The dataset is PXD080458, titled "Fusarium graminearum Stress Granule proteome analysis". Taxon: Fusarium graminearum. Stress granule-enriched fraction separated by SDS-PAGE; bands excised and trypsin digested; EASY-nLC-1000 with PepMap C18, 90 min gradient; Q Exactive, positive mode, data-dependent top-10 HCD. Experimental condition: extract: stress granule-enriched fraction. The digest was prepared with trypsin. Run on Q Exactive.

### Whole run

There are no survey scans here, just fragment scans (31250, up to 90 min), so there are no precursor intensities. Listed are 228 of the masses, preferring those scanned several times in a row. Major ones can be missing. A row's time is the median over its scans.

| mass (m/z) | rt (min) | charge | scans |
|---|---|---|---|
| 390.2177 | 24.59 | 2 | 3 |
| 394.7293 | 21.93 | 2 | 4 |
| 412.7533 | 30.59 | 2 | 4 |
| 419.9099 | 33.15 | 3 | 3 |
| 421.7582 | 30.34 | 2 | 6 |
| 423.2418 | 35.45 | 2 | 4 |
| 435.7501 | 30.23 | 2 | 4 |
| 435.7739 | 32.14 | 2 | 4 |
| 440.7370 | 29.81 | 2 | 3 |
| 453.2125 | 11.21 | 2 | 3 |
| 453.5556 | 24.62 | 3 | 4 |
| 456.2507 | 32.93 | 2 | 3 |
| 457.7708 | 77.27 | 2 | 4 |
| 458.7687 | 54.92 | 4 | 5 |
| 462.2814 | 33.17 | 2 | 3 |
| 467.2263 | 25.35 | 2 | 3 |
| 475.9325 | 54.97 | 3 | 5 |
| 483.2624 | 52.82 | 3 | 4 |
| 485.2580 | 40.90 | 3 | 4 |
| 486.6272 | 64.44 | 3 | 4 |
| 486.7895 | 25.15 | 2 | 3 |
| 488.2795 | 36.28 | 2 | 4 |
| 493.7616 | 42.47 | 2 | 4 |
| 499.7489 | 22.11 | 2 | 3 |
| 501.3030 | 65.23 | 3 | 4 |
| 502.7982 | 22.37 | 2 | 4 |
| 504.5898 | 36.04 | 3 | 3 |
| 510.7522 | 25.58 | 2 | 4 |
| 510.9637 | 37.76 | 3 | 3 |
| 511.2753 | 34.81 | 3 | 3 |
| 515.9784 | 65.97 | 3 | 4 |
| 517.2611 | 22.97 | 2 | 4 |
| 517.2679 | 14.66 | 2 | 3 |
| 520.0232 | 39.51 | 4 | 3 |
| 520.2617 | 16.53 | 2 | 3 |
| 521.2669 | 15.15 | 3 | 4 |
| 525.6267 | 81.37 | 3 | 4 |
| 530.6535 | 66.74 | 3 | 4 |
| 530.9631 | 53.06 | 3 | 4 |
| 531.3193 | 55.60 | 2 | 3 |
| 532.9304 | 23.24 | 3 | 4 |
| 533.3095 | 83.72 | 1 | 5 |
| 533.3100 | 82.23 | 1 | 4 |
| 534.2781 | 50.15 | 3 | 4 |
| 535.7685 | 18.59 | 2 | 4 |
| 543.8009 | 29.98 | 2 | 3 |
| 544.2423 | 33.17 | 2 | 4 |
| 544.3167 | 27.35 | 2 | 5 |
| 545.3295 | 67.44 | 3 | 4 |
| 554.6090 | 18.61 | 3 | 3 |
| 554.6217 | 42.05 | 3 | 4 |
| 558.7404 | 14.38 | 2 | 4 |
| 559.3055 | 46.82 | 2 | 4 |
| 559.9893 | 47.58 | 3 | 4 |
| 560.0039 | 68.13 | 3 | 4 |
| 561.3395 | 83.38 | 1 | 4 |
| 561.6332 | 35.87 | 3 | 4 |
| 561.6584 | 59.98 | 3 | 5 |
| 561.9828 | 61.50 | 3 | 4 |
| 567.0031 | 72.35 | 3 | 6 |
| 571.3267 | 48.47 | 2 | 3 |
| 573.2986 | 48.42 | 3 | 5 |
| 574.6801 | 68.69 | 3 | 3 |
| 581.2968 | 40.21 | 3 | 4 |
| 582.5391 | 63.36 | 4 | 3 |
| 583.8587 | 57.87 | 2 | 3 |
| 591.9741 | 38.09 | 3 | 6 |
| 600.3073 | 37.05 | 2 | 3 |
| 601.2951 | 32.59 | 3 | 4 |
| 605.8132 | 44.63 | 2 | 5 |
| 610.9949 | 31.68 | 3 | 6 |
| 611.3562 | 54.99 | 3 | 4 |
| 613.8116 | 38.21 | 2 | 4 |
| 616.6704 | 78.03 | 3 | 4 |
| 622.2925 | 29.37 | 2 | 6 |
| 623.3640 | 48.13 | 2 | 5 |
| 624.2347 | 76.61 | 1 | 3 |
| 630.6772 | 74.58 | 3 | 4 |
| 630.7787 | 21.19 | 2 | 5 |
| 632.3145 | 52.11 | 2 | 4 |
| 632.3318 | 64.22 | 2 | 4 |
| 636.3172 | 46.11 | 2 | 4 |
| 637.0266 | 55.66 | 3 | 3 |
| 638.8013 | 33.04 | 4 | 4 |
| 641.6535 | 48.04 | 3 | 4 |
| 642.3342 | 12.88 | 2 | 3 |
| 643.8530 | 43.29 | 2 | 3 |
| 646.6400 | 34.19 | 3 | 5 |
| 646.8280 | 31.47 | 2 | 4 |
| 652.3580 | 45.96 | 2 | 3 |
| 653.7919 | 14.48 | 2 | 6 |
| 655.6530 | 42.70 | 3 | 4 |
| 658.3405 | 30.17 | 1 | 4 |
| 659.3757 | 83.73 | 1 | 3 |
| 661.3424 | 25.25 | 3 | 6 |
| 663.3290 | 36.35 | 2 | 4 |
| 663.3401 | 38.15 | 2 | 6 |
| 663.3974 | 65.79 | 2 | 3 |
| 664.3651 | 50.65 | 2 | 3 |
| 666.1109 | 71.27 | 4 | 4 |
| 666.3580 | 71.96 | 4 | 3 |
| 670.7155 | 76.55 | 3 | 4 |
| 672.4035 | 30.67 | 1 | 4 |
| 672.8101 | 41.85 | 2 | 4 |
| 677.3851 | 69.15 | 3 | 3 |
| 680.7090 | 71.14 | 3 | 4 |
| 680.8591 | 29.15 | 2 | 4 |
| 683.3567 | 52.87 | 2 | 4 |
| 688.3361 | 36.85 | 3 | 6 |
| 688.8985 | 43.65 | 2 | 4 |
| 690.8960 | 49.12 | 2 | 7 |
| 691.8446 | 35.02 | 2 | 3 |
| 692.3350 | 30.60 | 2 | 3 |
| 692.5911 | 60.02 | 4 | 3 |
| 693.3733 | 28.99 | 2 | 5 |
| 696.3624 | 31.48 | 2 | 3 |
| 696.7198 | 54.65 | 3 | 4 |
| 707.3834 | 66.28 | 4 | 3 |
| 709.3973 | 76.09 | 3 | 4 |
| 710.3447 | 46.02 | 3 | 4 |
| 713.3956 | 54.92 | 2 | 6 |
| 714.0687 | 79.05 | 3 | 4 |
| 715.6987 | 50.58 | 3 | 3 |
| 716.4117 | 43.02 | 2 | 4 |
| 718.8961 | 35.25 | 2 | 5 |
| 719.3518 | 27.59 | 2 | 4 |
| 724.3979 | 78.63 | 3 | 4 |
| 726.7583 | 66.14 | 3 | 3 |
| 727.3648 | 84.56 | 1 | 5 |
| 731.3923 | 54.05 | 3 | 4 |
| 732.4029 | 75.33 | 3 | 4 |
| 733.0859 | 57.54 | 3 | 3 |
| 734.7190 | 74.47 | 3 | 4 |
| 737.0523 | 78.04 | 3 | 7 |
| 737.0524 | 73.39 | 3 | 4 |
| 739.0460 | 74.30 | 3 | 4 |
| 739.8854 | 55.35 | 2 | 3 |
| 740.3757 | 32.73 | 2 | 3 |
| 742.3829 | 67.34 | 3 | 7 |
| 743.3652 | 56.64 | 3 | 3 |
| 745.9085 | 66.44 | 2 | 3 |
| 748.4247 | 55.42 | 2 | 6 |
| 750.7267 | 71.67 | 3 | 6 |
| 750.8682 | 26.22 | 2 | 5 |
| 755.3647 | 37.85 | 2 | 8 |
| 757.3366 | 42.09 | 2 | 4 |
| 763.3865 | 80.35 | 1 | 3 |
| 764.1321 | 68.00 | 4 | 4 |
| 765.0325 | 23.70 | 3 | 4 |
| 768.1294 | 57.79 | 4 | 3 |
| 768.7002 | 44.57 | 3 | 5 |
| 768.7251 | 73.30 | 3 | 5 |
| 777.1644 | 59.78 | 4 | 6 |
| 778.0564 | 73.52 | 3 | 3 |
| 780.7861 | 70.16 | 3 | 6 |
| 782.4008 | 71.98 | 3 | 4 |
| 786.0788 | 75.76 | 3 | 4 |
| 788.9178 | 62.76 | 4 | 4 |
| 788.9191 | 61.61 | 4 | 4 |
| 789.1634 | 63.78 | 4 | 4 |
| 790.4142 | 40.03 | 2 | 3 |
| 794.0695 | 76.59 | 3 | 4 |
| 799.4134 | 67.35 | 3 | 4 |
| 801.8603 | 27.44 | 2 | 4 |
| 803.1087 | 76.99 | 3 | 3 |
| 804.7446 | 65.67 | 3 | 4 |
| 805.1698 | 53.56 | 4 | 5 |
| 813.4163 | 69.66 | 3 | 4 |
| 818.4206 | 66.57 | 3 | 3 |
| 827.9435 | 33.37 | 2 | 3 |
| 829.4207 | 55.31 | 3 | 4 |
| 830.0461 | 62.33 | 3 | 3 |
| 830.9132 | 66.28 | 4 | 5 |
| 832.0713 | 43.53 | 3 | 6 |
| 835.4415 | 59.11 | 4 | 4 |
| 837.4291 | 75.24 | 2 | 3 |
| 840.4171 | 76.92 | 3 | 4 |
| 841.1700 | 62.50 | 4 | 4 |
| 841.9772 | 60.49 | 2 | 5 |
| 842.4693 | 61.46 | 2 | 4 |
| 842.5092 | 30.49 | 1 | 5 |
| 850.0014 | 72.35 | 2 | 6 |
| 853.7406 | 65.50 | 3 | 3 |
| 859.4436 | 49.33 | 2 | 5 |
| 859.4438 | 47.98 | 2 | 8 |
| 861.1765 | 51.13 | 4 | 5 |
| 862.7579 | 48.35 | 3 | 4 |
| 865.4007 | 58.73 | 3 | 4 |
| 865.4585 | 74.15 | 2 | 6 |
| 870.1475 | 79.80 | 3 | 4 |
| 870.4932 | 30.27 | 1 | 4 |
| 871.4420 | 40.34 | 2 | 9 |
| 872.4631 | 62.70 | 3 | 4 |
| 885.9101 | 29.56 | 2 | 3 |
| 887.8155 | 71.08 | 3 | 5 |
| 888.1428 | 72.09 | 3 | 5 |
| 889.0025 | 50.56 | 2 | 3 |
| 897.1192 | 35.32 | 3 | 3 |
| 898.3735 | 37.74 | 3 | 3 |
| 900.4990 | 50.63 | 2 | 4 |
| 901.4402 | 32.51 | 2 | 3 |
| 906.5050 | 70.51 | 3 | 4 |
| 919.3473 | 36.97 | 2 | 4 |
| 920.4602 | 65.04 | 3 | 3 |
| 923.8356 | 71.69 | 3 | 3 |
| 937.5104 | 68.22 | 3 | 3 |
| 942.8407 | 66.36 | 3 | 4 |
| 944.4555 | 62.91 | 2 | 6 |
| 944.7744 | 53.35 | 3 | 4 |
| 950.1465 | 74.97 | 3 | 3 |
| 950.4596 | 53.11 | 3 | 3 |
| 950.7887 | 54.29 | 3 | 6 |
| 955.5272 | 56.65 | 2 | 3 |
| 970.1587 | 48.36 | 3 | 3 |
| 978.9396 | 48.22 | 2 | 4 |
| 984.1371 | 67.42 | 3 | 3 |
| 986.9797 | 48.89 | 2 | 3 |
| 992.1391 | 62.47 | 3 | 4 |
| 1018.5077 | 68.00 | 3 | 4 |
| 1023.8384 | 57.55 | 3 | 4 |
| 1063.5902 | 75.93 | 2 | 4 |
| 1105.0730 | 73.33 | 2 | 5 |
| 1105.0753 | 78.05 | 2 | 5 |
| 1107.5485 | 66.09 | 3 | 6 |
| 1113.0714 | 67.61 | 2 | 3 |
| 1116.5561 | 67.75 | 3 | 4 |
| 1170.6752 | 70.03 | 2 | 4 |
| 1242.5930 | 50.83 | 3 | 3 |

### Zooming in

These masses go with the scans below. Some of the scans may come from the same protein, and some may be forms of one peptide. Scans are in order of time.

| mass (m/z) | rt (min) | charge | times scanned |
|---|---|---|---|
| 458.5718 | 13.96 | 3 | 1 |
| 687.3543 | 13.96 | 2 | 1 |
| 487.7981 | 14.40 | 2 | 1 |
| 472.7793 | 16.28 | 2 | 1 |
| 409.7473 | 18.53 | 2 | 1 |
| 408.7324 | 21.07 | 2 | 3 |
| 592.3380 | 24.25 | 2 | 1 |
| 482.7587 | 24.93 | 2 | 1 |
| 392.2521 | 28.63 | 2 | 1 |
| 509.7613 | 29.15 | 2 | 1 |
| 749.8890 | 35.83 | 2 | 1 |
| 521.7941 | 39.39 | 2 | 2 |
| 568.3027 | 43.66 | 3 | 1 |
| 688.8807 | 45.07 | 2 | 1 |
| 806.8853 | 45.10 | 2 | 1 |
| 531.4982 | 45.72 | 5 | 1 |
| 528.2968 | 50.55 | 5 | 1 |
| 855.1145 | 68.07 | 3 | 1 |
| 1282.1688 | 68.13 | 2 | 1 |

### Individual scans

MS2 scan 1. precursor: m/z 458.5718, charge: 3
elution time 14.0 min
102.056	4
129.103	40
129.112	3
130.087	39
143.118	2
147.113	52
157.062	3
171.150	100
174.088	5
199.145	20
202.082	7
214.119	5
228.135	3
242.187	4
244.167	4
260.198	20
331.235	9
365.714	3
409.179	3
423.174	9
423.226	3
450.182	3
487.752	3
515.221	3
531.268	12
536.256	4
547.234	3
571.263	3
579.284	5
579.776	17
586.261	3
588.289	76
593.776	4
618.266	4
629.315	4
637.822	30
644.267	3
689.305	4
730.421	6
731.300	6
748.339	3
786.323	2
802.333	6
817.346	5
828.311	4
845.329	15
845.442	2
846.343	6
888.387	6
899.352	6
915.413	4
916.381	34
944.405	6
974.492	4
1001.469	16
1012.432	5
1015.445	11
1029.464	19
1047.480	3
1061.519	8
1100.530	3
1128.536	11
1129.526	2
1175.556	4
Fragment assignments: 102.056: immonium E, 129.103: y1-H2O, 130.087: y1-NH3, 147.113: y1, 171.150: a2, 174.088: int(NS-CO), 199.145: b2, 202.082: int(NS), 214.119: int(VN), 242.187: y2-H2O, 260.198: y2, 331.235: y3, 365.714: y6++, 423.226: y7++, 487.752: y8++, 515.221: int(EDRN), 531.268: y9++, 579.284: y10-H2O++, 579.776: y10-NH3++, 588.289: y10++, 629.315: y11-NH3++, 637.822: y11++, 730.421: y6, 845.442: y7, 974.492: y8, 1061.519: y9, 1175.556: y10
Sequences that fit:
* VVNSEDRNEALK: high, 99%
Source protein: Methylglutaconyl-CoA hydratase (FUG_LOCUS356046, A0A4E9EBS7, Gibberella zeae)

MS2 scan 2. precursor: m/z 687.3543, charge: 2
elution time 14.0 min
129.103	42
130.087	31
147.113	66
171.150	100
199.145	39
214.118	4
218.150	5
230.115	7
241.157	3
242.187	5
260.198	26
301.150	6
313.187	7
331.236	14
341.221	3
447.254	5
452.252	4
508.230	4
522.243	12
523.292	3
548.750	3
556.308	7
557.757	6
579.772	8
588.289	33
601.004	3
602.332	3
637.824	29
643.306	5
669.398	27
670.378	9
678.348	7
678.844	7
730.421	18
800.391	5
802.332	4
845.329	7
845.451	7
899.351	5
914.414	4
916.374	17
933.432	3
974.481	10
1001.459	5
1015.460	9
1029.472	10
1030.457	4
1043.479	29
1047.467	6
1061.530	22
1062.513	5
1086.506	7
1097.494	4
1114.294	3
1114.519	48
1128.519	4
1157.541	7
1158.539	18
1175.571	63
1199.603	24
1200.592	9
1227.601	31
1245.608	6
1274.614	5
The same neutral mass as scan 1, at another charge and at about the same time. Recurring here: scan 1's y2, y3, y6, y7, y9, y10, y10++ and y11++.
Fragment assignments: 129.103: y1-H2O, 130.087: y1-NH3, 147.113: y1, 171.150: a2, 199.145: b2, 214.118: int(VN), 242.187: y2-H2O, 260.198: y2, 301.150: int(VNS), 313.187: b3, 331.236: y3, 522.243: b9++, 548.750: b10-H2O++, 556.308: y5-H2O, 557.757: b10++, 579.772: y10-NH3++, 588.289: y10++, 637.824: y11++, 678.348: prec-H2O++, 678.844: prec-NH3++, 730.421: y6, 800.391: b7, 845.451: y7, 1043.479: b9, 1061.530: y9, 1097.494: b10-NH3, 1114.519: b10, 1158.539: y10-NH3, 1175.571: y10, 1199.603: a11, 1227.601: b11
Sequences that fit:
* VVNSEDRNEALK: high, 99%
Source protein: Methylglutaconyl-CoA hydratase (FUG_LOCUS356046, A0A4E9EBS7, Gibberella zeae)

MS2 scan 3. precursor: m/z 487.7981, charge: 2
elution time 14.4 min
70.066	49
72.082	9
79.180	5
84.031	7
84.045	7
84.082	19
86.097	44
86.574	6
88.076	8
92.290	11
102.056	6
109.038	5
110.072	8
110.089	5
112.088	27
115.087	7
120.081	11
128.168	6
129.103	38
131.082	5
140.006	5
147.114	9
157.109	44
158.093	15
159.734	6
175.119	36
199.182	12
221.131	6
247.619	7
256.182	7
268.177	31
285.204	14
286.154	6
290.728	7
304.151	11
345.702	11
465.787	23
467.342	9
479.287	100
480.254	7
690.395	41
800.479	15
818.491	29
Fragment assignments: 70.066: immonium P, 84.082: immonium K-NH3, 86.097: immonium L/I, 112.088: immonium R-NH3, 120.081: immonium F, 157.109: y1-H2O, 158.093: y1-NH3, 175.119: y1, 268.177: b2-NH3, 285.204: b2, 345.702: y6++, 479.287: prec-NH3++, 480.254: y4, 690.395: y6, 800.479: b7, 818.491: y7
Sequences that fit:
* RKPIFTGR: fairly high, 95%
Source protein: Methylglutaconyl-CoA hydratase (FUG_LOCUS356046, A0A4E9EBS7, Gibberella zeae)

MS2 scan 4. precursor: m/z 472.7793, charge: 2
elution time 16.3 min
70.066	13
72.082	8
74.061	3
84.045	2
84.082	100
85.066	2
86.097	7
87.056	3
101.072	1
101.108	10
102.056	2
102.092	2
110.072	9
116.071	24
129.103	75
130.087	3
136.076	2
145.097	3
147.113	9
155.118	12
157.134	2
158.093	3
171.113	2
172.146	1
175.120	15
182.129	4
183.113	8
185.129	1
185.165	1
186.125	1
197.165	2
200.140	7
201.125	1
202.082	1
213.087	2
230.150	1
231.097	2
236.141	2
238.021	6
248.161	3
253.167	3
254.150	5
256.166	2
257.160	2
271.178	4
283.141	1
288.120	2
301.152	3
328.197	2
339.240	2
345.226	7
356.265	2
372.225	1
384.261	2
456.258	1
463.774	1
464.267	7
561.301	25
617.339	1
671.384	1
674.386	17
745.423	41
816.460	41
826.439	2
Fragment assignments: 72.082: immonium V, 84.045: immonium E-H2O, 84.082: immonium K-NH3, 86.097: immonium L/I, 101.108: a1, 102.056: immonium E, 157.134: int(AL-CO), 158.093: y1-NH3, 171.113: int(AV), 172.146: a2, 175.120: y1, 182.129: b2-H2O, 183.113: b2-NH3, 185.129: int(AL), 200.140: b2, 201.125: int(LS), 253.167: b3-H2O, 254.150: b3-NH3, 256.166: int(AAL), 257.160: y2-NH3, 271.178: b3, 288.120: int(SEA), 328.197: y3-NH3, 345.226: y3, 356.265: a4, 384.261: b4, 456.258: y4-H2O, 463.774: prec-H2O++, 464.267: prec-NH3++, 561.301: y5, 674.386: y6, 745.423: y7, 816.460: y8
Sequences that fit:
* KAALSEAVR: high, 99%
Source protein: Methylglutaconyl-CoA hydratase (FUG_LOCUS356046, A0A4E9EBS7, Gibberella zeae)

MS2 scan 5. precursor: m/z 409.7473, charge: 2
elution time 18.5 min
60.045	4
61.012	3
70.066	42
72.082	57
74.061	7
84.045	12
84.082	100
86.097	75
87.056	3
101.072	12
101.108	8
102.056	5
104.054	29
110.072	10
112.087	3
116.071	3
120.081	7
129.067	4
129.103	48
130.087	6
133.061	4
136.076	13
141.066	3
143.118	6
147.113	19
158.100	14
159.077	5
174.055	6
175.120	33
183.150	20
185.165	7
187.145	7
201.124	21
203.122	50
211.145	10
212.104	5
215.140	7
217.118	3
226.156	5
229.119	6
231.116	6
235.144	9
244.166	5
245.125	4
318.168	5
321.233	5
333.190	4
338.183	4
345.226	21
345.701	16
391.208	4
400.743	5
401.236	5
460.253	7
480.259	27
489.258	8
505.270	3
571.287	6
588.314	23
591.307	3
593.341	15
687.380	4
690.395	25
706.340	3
Against scan 3, this peptide measures about 156.10 Da lighter. Shared peaks include scan 3's y1, y4, y6 and y6++.
Fragment assignments: 70.066: immonium P, 74.061: immonium T, 84.082: immonium K-NH3, 86.097: immonium L/I, 101.108: a1, 112.087: immonium R-NH3, 120.081: immonium F, 175.120: y1, 226.156: b2, 235.144: b4-NH3++, 321.233: b3-H2O, 333.190: y3, 345.701: y6++, 400.743: prec-H2O++, 401.236: prec-NH3++, 480.259: y4, 593.341: y5, 690.395: y6
Sequences that fit:
* KPIFTGR: high, 99%
Source protein: Methylglutaconyl-CoA hydratase (FUG_LOCUS356046, A0A4E9EBS7, Gibberella zeae)

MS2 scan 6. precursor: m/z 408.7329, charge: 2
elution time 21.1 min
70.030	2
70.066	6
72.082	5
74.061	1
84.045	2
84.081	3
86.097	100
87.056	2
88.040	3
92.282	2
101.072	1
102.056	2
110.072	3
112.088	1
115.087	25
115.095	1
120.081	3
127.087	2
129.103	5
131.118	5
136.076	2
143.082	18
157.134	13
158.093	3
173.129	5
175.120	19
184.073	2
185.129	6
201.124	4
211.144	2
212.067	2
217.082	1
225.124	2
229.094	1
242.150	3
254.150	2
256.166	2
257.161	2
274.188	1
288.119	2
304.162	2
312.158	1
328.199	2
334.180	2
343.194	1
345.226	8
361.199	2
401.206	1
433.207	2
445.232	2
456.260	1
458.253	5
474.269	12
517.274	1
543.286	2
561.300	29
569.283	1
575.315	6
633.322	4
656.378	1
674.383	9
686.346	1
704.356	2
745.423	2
Against scan 4, the neutral mass is about 128.09 Da lighter. The peaks in common include that scan's y1, y3, y5, y6 and y7. Shifted by that mass: that scan's b3 to 143.082 (b2 here), b4 to 256.166 (b3 here).
Fragment assignments: 72.082: immonium V, 84.045: immonium E-H2O, 86.097: immonium L/I, 102.056: immonium E, 112.088: immonium R-NH3, 115.087: a2, 143.082: b2, 157.134: int(AL-CO), 158.093: y1-NH3, 173.129: int(LS-CO), 175.120: y1, 185.129: int(AL), 201.124: int(LS), 217.082: int(SE), 256.166: b3, 257.161: y2-NH3, 274.188: y2, 288.119: int(SEA), 328.199: y3-NH3, 345.226: y3, 401.206: int(ALSE), 456.260: y4-H2O, 474.269: y4, 561.300: y5, 656.378: y6-H2O, 674.383: y6, 745.423: y7
Sequences that fit:
* AALSEAVR: high, 99%
Source protein: Methylglutaconyl-CoA hydratase (FUG_LOCUS356046, A0A4E9EBS7, Gibberella zeae)

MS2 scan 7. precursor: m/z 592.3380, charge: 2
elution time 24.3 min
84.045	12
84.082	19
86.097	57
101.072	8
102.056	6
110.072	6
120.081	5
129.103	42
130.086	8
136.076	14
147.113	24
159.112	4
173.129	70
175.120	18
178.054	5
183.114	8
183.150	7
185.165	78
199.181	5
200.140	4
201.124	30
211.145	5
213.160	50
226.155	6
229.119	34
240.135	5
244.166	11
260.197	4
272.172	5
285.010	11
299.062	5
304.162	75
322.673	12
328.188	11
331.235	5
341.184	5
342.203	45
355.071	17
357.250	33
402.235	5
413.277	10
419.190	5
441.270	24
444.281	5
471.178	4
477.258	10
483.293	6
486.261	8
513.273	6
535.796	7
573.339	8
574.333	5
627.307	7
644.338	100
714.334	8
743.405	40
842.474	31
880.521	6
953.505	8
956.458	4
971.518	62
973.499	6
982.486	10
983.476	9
Fragment assignments: 84.045: immonium E-H2O, 84.082: immonium K-NH3, 86.097: immonium L/I, 102.056: immonium E, 175.120: y1, 185.165: a2, 201.124: int(VE-CO), 213.160: b2, 226.155: int(PK), 229.119: int(VE), 304.162: y2, 322.673: y5++, 328.188: int(VEV), 341.184: int(PKD), 342.203: b3, 413.277: a4, 419.190: y3, 441.270: b4, 477.258: y8-H2O++, 486.261: y8++, 535.796: y9++, 627.307: y5-NH3, 644.338: y5, 743.405: y6, 842.474: y7, 880.521: b8, 953.505: y8-H2O, 971.518: y8
Sequences that fit:
* LVEVVPKDER: high, 99%
Source protein: Methylglutaconyl-CoA hydratase (FUG_LOCUS356046, A0A4E9EBS7, Gibberella zeae)

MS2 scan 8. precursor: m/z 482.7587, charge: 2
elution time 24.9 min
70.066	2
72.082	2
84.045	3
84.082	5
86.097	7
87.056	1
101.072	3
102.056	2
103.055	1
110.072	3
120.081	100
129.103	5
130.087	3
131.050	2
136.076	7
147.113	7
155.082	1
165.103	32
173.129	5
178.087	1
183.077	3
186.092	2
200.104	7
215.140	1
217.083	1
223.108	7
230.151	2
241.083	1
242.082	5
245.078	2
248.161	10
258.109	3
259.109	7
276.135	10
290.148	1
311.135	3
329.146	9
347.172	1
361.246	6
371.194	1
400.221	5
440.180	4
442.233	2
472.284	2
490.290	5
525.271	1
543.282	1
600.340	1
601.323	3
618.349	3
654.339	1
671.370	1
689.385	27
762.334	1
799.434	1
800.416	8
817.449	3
Fragment assignments: 84.045: immonium E-H2O, 84.082: immonium K-NH3, 86.097: immonium L/I, 101.072: immonium Q, 102.056: immonium E, 120.081: immonium F, 129.103: y1-H2O, 130.087: y1-NH3, 147.113: y1, 200.104: int(QA), 215.140: int(LT), 230.151: y2-H2O, 248.161: y2, 258.109: int(QE), 259.109: b2-NH3, 276.135: b2, 311.135: int(AQE-H2O), 329.146: int(AQE), 347.172: b3, 361.246: y3, 371.194: int(QEL), 400.221: y7-H2O++, 442.233: int(AQEL), 490.290: y4, 600.340: y5-H2O, 601.323: y5-NH3, 618.349: y5, 671.370: y6-H2O, 689.385: y6, 799.434: y7-H2O, 800.416: y7-NH3, 817.449: y7
Sequences that fit:
* FQAQELTK: high, 99%
Source protein: AB hydrolase-1 domain-containing protein (FUG_LOCUS392069, A0A2H3G4D6, Gibberella zeae)

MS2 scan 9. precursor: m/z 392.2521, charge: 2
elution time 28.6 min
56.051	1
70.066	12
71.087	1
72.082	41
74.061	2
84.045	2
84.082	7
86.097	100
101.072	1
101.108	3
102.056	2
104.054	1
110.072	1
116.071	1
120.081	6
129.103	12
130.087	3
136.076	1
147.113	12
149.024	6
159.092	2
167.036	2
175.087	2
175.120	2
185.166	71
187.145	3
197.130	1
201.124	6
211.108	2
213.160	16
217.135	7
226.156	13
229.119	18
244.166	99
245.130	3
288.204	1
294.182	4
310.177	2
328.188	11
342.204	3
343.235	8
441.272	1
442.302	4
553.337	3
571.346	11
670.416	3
Relative to scan 7, the neutral mass is about 400.17 Da lighter. Shared peaks include that scan's b2, b3 and b4. Shifted by that mass: that scan's y5 to 244.166 (y2 here), y6 to 343.235 (y3 here), y7 to 442.302 (y4 here), y8 to 571.346 (y5 here).
Fragment assignments: 70.066: immonium P, 72.082: immonium V, 84.045: immonium E-H2O, 84.082: immonium K-NH3, 86.097: immonium L/I, 101.108: immonium K, 102.056: immonium E, 129.103: y1-H2O, 130.087: y1-NH3, 147.113: y1, 185.166: a2, 197.130: int(VP), 201.124: int(VE-CO), 211.108: int(VE-H2O), 213.160: b2, 226.156: y2-H2O, 229.119: int(VE), 244.166: y2, 310.177: int(VEV-H2O), 328.188: int(VEV), 342.204: b3, 343.235: y3, 441.272: b4, 442.302: y4, 553.337: y5-H2O, 571.346: y5, 670.416: y6
Sequences that fit:
* LVEVVPK: high, 99%
Source protein: Methylglutaconyl-CoA hydratase (FUG_LOCUS356046, A0A4E9EBS7, Gibberella zeae)

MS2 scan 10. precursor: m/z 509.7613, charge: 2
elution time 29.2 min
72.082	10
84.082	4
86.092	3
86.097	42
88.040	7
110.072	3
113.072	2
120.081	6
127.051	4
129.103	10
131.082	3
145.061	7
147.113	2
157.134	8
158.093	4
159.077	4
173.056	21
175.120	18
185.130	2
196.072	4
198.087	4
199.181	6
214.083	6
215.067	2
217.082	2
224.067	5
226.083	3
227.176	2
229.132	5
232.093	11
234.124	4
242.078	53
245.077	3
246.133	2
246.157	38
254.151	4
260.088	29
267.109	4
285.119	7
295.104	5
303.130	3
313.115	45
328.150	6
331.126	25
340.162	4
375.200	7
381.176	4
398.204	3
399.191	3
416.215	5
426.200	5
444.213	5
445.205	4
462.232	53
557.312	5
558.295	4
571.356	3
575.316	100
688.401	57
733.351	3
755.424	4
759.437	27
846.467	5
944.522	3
Fragment assignments: 86.097: immonium L/I, 88.040: a1, 131.082: int(SA-CO), 145.061: a2, 157.134: int(AI-CO), 158.093: y1-NH3, 159.077: int(SA), 173.056: b2, 175.120: y1, 185.130: int(AI), 199.181: int(IL-CO), 217.082: int(SE), 227.176: int(IL), 229.132: y2-NH3, 232.093: a3, 242.078: b3-H2O, 246.157: y2, 260.088: b3, 303.130: a4, 313.115: b4-H2O, 331.126: b4, 375.200: y3, 416.215: a5, 426.200: b5-H2O, 444.213: b5, 445.205: y4-NH3, 462.232: y4, 558.295: y5-NH3, 575.316: y5, 688.401: y6, 759.437: y7, 846.467: y8
Sequences that fit:
* DGSAILSEAR: high, 99%
Source protein: Methylglutaconyl-CoA hydratase (FUG_LOCUS356046, A0A4E9EBS7, Gibberella zeae)

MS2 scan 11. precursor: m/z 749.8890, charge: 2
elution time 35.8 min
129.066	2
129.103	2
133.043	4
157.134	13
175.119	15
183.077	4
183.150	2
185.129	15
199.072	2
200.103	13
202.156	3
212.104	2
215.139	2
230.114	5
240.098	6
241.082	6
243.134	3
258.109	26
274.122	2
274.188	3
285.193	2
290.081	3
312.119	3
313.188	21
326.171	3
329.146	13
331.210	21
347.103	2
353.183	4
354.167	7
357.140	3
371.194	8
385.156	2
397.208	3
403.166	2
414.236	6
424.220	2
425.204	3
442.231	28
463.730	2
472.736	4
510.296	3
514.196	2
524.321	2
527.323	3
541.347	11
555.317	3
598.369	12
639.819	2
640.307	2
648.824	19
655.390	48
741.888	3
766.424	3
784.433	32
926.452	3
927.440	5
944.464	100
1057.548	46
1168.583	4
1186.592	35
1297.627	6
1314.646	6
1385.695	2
Fragment assignments: 133.043: immonium C(cam), 157.134: a2, 175.119: y1, 185.129: b2, 200.103: int(AQ), 212.104: int(GGP), 215.139: int(EI-CO), 230.114: int(QE-CO), 240.098: int(QE-H2O), 243.134: int(EI), 258.109: int(QE), 274.122: int(IC[Carbamidomethyl]), 274.188: y2, 285.193: a3, 290.081: int(C[Carbamidomethyl]E), 313.188: b3, 329.146: int(AQE), 331.210: y3, 347.103: int(C[Carbamidomethyl]EG), 353.183: int(QEI-H2O), 371.194: int(QEI), 385.156: int(EIC[Carbamidomethyl]-H2O), 403.166: int(EIC[Carbamidomethyl]), 414.236: a4, 424.220: b4-H2O, 425.204: b4-NH3, 442.231: b4, 463.730: y9-H2O++, 472.736: y9++, 524.321: y5-NH3, 527.323: a5, 541.347: y5, 555.317: b5, 598.369: y6, 648.824: y12-H2O++, 655.390: y7, 766.424: y8-H2O, 784.433: y8, 926.452: y9-H2O, 927.440: y9-NH3, 944.464: y9, 1057.548: y10, 1186.592: y11, 1297.627: y12-NH3, 1314.646: y12, 1385.695: y13
Sequences that fit:
* LAQEIC[Carbamidomethyl]EGGPIGVR: high, 99%
Source protein: Methylglutaconyl-CoA hydratase (FUG_LOCUS356046, A0A4E9EBS7, Gibberella zeae)

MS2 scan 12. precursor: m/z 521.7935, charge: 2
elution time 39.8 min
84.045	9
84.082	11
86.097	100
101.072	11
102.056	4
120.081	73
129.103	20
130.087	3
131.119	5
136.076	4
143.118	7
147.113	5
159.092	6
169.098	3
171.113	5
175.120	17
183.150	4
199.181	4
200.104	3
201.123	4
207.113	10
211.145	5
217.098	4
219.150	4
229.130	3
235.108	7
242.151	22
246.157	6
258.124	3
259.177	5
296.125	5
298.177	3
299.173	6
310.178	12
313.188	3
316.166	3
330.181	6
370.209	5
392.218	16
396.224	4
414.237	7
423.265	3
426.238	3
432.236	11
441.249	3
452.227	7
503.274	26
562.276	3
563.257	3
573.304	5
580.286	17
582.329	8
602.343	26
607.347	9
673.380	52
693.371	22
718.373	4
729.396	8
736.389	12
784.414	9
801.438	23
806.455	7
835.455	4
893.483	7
Fragment assignments: 84.045: immonium Q-NH3, 86.097: immonium L/I, 101.072: a2, 143.118: int(GL-CO), 159.092: immonium W, 171.113: int(GL), 175.120: y1, 200.104: int(QA), 229.130: y2-NH3, 242.151: b3, 246.157: y2, 258.124: int(AW), 299.173: int(GLQ), 313.188: int(LQA), 370.209: b4, 432.236: y3, 441.249: b5, 503.274: y4, 602.343: y5, 673.380: y6, 784.414: y7-NH3, 801.438: y7
Sequences that fit:
* AGLQAVAWAR: high, 99%
Source protein: Methylglutaconyl-CoA hydratase (FUG_LOCUS356046, A0A4E9EBS7, Gibberella zeae)
Further peaks fit a co-eluting peptide: GVKEPAFVESPLYK/3 at m/z 521.95, with 147.113: y1, 310.178: y2, 414.237: b4, 423.265: y3, 582.329: b6, 607.347: y5, 729.396: b7, 736.389: y6, 835.455: y7

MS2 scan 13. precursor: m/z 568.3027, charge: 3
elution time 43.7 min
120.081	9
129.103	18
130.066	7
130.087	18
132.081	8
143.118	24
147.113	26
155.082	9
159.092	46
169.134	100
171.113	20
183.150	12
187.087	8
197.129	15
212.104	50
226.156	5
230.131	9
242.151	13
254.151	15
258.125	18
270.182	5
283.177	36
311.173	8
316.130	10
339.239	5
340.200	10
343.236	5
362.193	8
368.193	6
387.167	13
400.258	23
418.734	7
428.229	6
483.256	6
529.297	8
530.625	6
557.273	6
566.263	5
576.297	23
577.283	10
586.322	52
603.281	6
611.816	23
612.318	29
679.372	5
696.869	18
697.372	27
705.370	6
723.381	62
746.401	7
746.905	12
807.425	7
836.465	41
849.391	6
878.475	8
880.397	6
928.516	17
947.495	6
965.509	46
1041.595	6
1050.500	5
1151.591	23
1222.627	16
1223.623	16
Fragment assignments: 129.103: y1-H2O, 130.087: y1-NH3, 143.118: int(GI-CO), 147.113: y1, 155.082: int(GP), 159.092: immonium W, 169.134: int(PV-CO), 171.113: int(GI), 197.129: int(PV), 212.104: b3, 230.131: int(AW-CO), 242.151: int(GIA), 254.151: int(GPV), 258.125: int(AW), 270.182: int(VGI), 283.177: a4, 311.173: b4, 316.130: int(WE), 340.200: a5, 343.236: y3, 362.193: y7++, 368.193: b5, 387.167: int(AWE), 400.258: y4, 418.734: y8++, 428.229: int(GIAW), 483.256: y9++, 529.297: y5, 576.297: y10++, 586.322: y6, 611.816: y11++, 612.318: y11++ isotope, 696.869: y13++, 697.372: y13++ isotope, 705.370: y7-H2O, 723.381: y7, 746.401: y14++, 746.905: y14++ isotope, 836.465: y8, 947.495: y9-H2O, 965.509: y9, 1151.591: y10, 1222.627: y11, 1223.623: y11 isotope
Sequences that fit:
* GGPVGIAWEIHGEGPVK: high, 99%
Source protein: AB hydrolase-1 domain-containing protein (FUG_LOCUS392069, A0A2H3G4D6, Gibberella zeae)

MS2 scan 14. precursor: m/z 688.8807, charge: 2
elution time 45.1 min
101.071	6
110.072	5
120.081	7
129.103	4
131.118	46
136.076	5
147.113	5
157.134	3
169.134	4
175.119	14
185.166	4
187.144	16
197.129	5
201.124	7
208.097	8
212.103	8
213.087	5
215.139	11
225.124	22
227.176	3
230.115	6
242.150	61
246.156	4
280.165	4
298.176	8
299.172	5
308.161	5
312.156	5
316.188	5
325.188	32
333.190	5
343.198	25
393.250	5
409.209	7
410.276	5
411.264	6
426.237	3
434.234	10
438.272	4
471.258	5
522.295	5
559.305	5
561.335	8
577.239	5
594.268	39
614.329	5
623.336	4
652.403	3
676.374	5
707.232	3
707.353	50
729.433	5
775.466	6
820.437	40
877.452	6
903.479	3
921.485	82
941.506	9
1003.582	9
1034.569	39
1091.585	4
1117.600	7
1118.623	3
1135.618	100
Fragment assignments: 101.071: immonium Q, 175.119: y1, 187.144: int(TL-CO), 197.129: int(TL-H2O), 212.103: int(QT-H2O), 215.139: int(TL), 225.124: b2-NH3, 227.176: int(LI), 230.115: int(QT), 242.150: b2, 246.156: y2, 298.176: int(TLT-H2O), 316.188: int(TLT), 325.188: b3-H2O, 333.190: y3, 343.198: b3, 434.234: y4, 438.272: b4-H2O, 559.305: y10-H2O++, 577.239: y5-NH3, 594.268: y5, 623.336: y11-H2O++, 652.403: b6-H2O, 707.353: y6, 820.437: y7, 903.479: y8-H2O, 921.485: y8, 1034.569: y9, 1117.600: y10-H2O, 1135.618: y10
Sequences that fit:
* LQTLTLIC[Carbamidomethyl]TSAR: high, 99%
Source protein: AB hydrolase-1 domain-containing protein (FUG_LOCUS392069, A0A2H3G4D6, Gibberella zeae)

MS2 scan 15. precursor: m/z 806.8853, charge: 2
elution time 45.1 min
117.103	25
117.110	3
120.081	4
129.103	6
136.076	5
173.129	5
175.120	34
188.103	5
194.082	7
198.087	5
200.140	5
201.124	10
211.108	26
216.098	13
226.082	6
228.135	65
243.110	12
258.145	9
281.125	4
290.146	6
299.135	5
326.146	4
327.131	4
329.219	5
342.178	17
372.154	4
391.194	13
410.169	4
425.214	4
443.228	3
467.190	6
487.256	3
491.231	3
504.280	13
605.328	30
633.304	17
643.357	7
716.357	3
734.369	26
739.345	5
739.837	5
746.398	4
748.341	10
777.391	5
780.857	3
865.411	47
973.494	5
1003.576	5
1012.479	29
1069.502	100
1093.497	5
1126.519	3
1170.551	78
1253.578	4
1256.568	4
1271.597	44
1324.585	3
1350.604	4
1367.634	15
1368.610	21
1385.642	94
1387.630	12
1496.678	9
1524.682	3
Fragment assignments: 120.081: immonium F, 175.120: y1, 188.103: int(NT-CO), 198.087: int(NT-H2O), 200.140: a2, 211.108: b2-NH3, 216.098: int(NT), 228.135: b2, 243.110: int(QN), 290.146: y2, 342.178: b3, 391.194: y3, 425.214: b4-H2O, 443.228: b4, 487.256: y4-NH3, 504.280: y4, 605.328: y5, 716.357: y6-H2O, 734.369: y6, 748.341: y13-H2O++, 865.411: y7, 1012.479: y8, 1069.502: y9, 1170.551: y10, 1253.578: y11-H2O, 1271.597: y11, 1367.634: y12-H2O, 1368.610: y12-NH3, 1385.642: y12, 1496.678: y13-NH3
Sequences that fit:
* VQNTTGFMETLTDR: high, 99%
Source protein: AB hydrolase-1 domain-containing protein (FUG_LOCUS392069, A0A2H3G4D6, Gibberella zeae)

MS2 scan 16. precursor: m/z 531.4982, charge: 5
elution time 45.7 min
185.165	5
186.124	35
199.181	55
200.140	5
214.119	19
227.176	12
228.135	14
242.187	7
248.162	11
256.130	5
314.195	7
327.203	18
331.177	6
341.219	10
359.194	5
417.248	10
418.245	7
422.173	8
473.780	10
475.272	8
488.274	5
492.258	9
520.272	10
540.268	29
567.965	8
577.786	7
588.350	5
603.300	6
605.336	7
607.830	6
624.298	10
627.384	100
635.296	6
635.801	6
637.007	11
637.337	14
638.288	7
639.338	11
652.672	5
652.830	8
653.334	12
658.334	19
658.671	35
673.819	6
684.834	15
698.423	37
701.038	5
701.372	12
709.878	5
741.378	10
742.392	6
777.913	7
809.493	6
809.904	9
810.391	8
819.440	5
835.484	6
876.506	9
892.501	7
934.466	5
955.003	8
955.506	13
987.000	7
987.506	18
Fragment assignments: 186.124: int(NV-CO), 199.181: a2, 200.140: int(IN-CO), 214.119: int(NV), 227.176: b2, 228.135: int(IN), 242.187: int(LK), 256.130: int(PGT), 314.195: y5++, 327.203: int(INV), 341.219: b3, 417.248: y3, 418.245: y7++, 488.274: y9-CH4SO++, 492.258: int(PGTVH), 520.272: y9++, 540.268: y14+++, 577.786: y10++, 603.300: y11-CH4SO++, 627.384: y5, 635.296: y11++, 635.801: y11++ isotope, 658.334: y18+++, 658.671: y18+++ isotope, 684.834: y12++, 698.423: y6, 701.038: y19+++, 741.378: y13++, 809.904: y14++, 835.484: y7, 892.501: y8, 955.003: y18-CH4SO++, 955.506: y18-CH4SO++ isotope, 987.000: y18++
Sequences that fit:
* LINVLKPGTVHIVDDM[Oxidation]GHAPILER: high, 99%
Source protein: AB hydrolase-1 domain-containing protein (FUG_LOCUS392069, A0A2H3G4D6, Gibberella zeae)

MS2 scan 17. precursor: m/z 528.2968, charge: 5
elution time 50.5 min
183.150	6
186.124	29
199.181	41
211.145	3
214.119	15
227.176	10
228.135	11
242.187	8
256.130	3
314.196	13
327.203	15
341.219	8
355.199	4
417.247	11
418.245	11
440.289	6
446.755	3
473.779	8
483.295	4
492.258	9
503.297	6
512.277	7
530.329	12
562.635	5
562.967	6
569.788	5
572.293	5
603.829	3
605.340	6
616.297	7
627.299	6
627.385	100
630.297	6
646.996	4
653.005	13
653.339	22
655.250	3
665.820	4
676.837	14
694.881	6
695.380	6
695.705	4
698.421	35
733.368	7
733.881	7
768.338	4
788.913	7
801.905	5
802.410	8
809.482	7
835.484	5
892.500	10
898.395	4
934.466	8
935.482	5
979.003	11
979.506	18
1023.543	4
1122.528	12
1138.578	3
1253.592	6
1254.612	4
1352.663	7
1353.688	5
Relative to scan 16, the neutral mass is about 16.01 Da lighter. The peaks in common include that scan's b3, y3, y5, y5++, y6, y7, y7++ and y8. Moved by the same mass, divided by the ion's charge: that scan's y9++ to 512.277, y10++ to 569.788, y11++ to 627.299, y12++ to 676.837, y14++ to 801.905.
Fragment assignments: 183.150: int(PI-CO), 186.124: int(NV-CO), 199.181: a2, 211.145: int(PI), 214.119: int(NV), 227.176: b2, 228.135: int(IN), 242.187: int(LK), 256.130: int(PGT), 314.196: y5++, 327.203: int(INV), 341.219: b3, 355.199: int(PGTV), 417.247: y3, 418.245: y7++, 440.289: b4, 446.755: y8++, 492.258: int(PGTVH), 512.277: y9++, 530.329: y4, 569.788: y10++, 605.340: int(PGTVHI), 627.299: y11++, 627.385: y5, 653.005: y18+++, 653.339: y18+++ isotope, 676.837: y12++, 695.705: y19+++, 698.421: y6, 801.905: y14++, 802.410: y14++ isotope, 835.484: y7, 892.500: y8, 979.003: y18++, 979.506: y18++ isotope, 1023.543: y9, 1138.578: y10, 1253.592: y11, 1352.663: y12
Sequences that fit:
* LINVLKPGTVHIVDDMGHAPILER: high, 99%
Source protein: AB hydrolase-1 domain-containing protein (FUG_LOCUS392069, A0A2H3G4D6, Gibberella zeae)

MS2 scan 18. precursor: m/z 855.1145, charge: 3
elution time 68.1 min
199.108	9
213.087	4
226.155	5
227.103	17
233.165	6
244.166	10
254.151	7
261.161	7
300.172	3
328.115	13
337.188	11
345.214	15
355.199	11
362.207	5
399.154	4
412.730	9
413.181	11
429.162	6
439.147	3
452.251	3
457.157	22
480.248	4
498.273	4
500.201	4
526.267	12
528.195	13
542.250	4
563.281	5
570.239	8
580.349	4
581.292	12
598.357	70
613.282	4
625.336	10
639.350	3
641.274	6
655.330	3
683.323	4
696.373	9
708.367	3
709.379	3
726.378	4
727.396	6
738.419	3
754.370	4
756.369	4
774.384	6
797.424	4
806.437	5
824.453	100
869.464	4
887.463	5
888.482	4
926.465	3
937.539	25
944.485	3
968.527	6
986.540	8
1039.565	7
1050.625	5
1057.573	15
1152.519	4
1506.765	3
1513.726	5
Fragment assignments: 199.108: int(TP), 213.087: int(PD), 226.155: y2-H2O, 227.103: int(PE), 233.165: a2, 244.166: y2, 254.151: int(PGV), 261.161: b2, 300.172: int(WL), 328.115: int(PDD), 345.214: y3, 355.199: y7-H2O++, 362.207: b3, 399.154: int(APDD), 412.730: y8++, 413.181: int(PEW), 452.251: int(PGVTP), 457.157: int(PDDE), 480.248: int(PEPGV), 526.267: int(PEWL), 570.239: int(PDDEI), 580.349: y6-H2O, 581.292: int(PEPGVT), 598.357: y6, 625.336: int(PEWLV), 683.323: int(PDDEIL), 696.373: int(PEWLVA), 727.396: y7, 756.369: b6-H2O, 774.384: b6, 806.437: y8-H2O, 824.453: y8, 869.464: b7-H2O, 887.463: b7, 937.539: y9, 968.527: b8-H2O, 986.540: b8, 1039.565: b9-H2O, 1050.625: y10, 1057.573: b9, 1506.765: y14, 1513.726: b13
Sequences that fit:
* LFTPEWLVAPDDEILPEPGVTPK: high, 99%
Source protein: AB hydrolase-1 domain-containing protein (FUG_LOCUS392069, A0A2H3G4D6, Gibberella zeae)

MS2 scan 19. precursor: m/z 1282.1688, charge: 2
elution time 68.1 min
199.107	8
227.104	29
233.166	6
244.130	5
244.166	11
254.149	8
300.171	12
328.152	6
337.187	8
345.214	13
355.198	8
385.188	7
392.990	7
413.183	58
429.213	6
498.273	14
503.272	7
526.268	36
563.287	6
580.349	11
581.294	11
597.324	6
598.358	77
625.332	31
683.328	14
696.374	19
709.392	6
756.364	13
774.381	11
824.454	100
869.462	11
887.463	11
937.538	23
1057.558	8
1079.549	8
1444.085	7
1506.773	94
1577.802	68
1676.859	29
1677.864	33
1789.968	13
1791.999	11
Same neutral mass as scan 18, in a different charge state and at about the same time. Shared peaks include that scan's b6, b7, y2, y3, y6, y8, y9 and y14.
Fragment assignments: 199.107: int(TP), 227.104: int(PE), 233.166: a2, 244.166: y2, 254.149: int(PGV), 300.171: int(WL), 328.152: int(TPE), 345.214: y3, 355.198: int(PGVT), 413.183: int(PEW), 429.213: int(EWL), 526.268: int(PEWL), 580.349: y6-H2O, 581.294: int(PEPGVT), 598.358: y6, 625.332: int(PEWLV), 683.328: int(PDDEIL), 696.374: int(PEWLVA), 709.392: y7-H2O, 756.364: b6-H2O, 774.381: b6, 824.454: y8, 869.462: b7-H2O, 887.463: b7, 937.538: y9, 1506.773: y14, 1577.802: y15, 1676.859: y16, 1677.864: y16 isotope, 1789.968: y17
Sequences that fit:
* LFTPEWLVAPDDEILPEPGVTPK: fairly high, 90%
Source protein: AB hydrolase-1 domain-containing protein (FUG_LOCUS392069, A0A2H3G4D6, Gibberella zeae)

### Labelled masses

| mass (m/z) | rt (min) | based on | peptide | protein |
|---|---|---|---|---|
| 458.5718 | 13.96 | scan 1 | VVNSEDRNEALK | Methylglutaconyl-CoA hydratase (A0A4E9EBS7) |
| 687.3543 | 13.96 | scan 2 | VVNSEDRNEALK | Methylglutaconyl-CoA hydratase (A0A4E9EBS7) |
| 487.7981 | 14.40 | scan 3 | RKPIFTGR | Methylglutaconyl-CoA hydratase (A0A4E9EBS7) |
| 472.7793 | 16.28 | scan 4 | KAALSEAVR | Methylglutaconyl-CoA hydratase (A0A4E9EBS7) |
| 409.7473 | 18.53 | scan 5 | KPIFTGR | Methylglutaconyl-CoA hydratase (A0A4E9EBS7) |
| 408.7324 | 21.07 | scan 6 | AALSEAVR | Methylglutaconyl-CoA hydratase (A0A4E9EBS7) |
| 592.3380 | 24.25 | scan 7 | LVEVVPKDER | Methylglutaconyl-CoA hydratase (A0A4E9EBS7) |
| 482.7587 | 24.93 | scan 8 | FQAQELTK | AB hydrolase-1 domain-containing protein (A0A2H3G4D6) |
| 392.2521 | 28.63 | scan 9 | LVEVVPK | Methylglutaconyl-CoA hydratase (A0A4E9EBS7) |
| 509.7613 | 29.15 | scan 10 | DGSAILSEAR | Methylglutaconyl-CoA hydratase (A0A4E9EBS7) |
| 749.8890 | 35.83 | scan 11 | LAQEIC[Carbamidomethyl]EGGPIGVR | Methylglutaconyl-CoA hydratase (A0A4E9EBS7) |
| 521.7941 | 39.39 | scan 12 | AGLQAVAWAR | Methylglutaconyl-CoA hydratase (A0A4E9EBS7) |
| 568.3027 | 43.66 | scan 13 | GGPVGIAWEIHGEGPVK | AB hydrolase-1 domain-containing protein (A0A2H3G4D6) |
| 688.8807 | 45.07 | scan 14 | LQTLTLIC[Carbamidomethyl]TSAR | AB hydrolase-1 domain-containing protein (A0A2H3G4D6) |
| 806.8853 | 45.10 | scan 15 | VQNTTGFMETLTDR | AB hydrolase-1 domain-containing protein (A0A2H3G4D6) |
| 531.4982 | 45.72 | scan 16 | LINVLKPGTVHIVDDM[Oxidation]GHAPILER | AB hydrolase-1 domain-containing protein (A0A2H3G4D6) |
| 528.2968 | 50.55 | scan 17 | LINVLKPGTVHIVDDMGHAPILER | AB hydrolase-1 domain-containing protein (A0A2H3G4D6) |
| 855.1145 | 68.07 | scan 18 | LFTPEWLVAPDDEILPEPGVTPK | AB hydrolase-1 domain-containing protein (A0A2H3G4D6) |
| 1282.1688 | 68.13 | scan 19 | LFTPEWLVAPDDEILPEPGVTPK | AB hydrolase-1 domain-containing protein (A0A2H3G4D6) |

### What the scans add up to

- Scans 1, 2, 3, 4, 5, 6, 7, 9, 10, 11 and 12: 10 peptides of Methylglutaconyl-CoA hydratase (FUG_LOCUS356046, A0A4E9EBS7, Gibberella zeae). These scans cover residues 232-284, 295-306 and 312-319 of its 319 residues.
- Scans 8, 13, 14, 15, 16, 17, 18 and 19: 6 peptides of AB hydrolase-1 domain-containing protein (FUG_LOCUS392069, A0A2H3G4D6, Gibberella zeae). These scans cover residues 43-59, 155-180, 200-222, 244-251 and 311-334 of its 355 residues.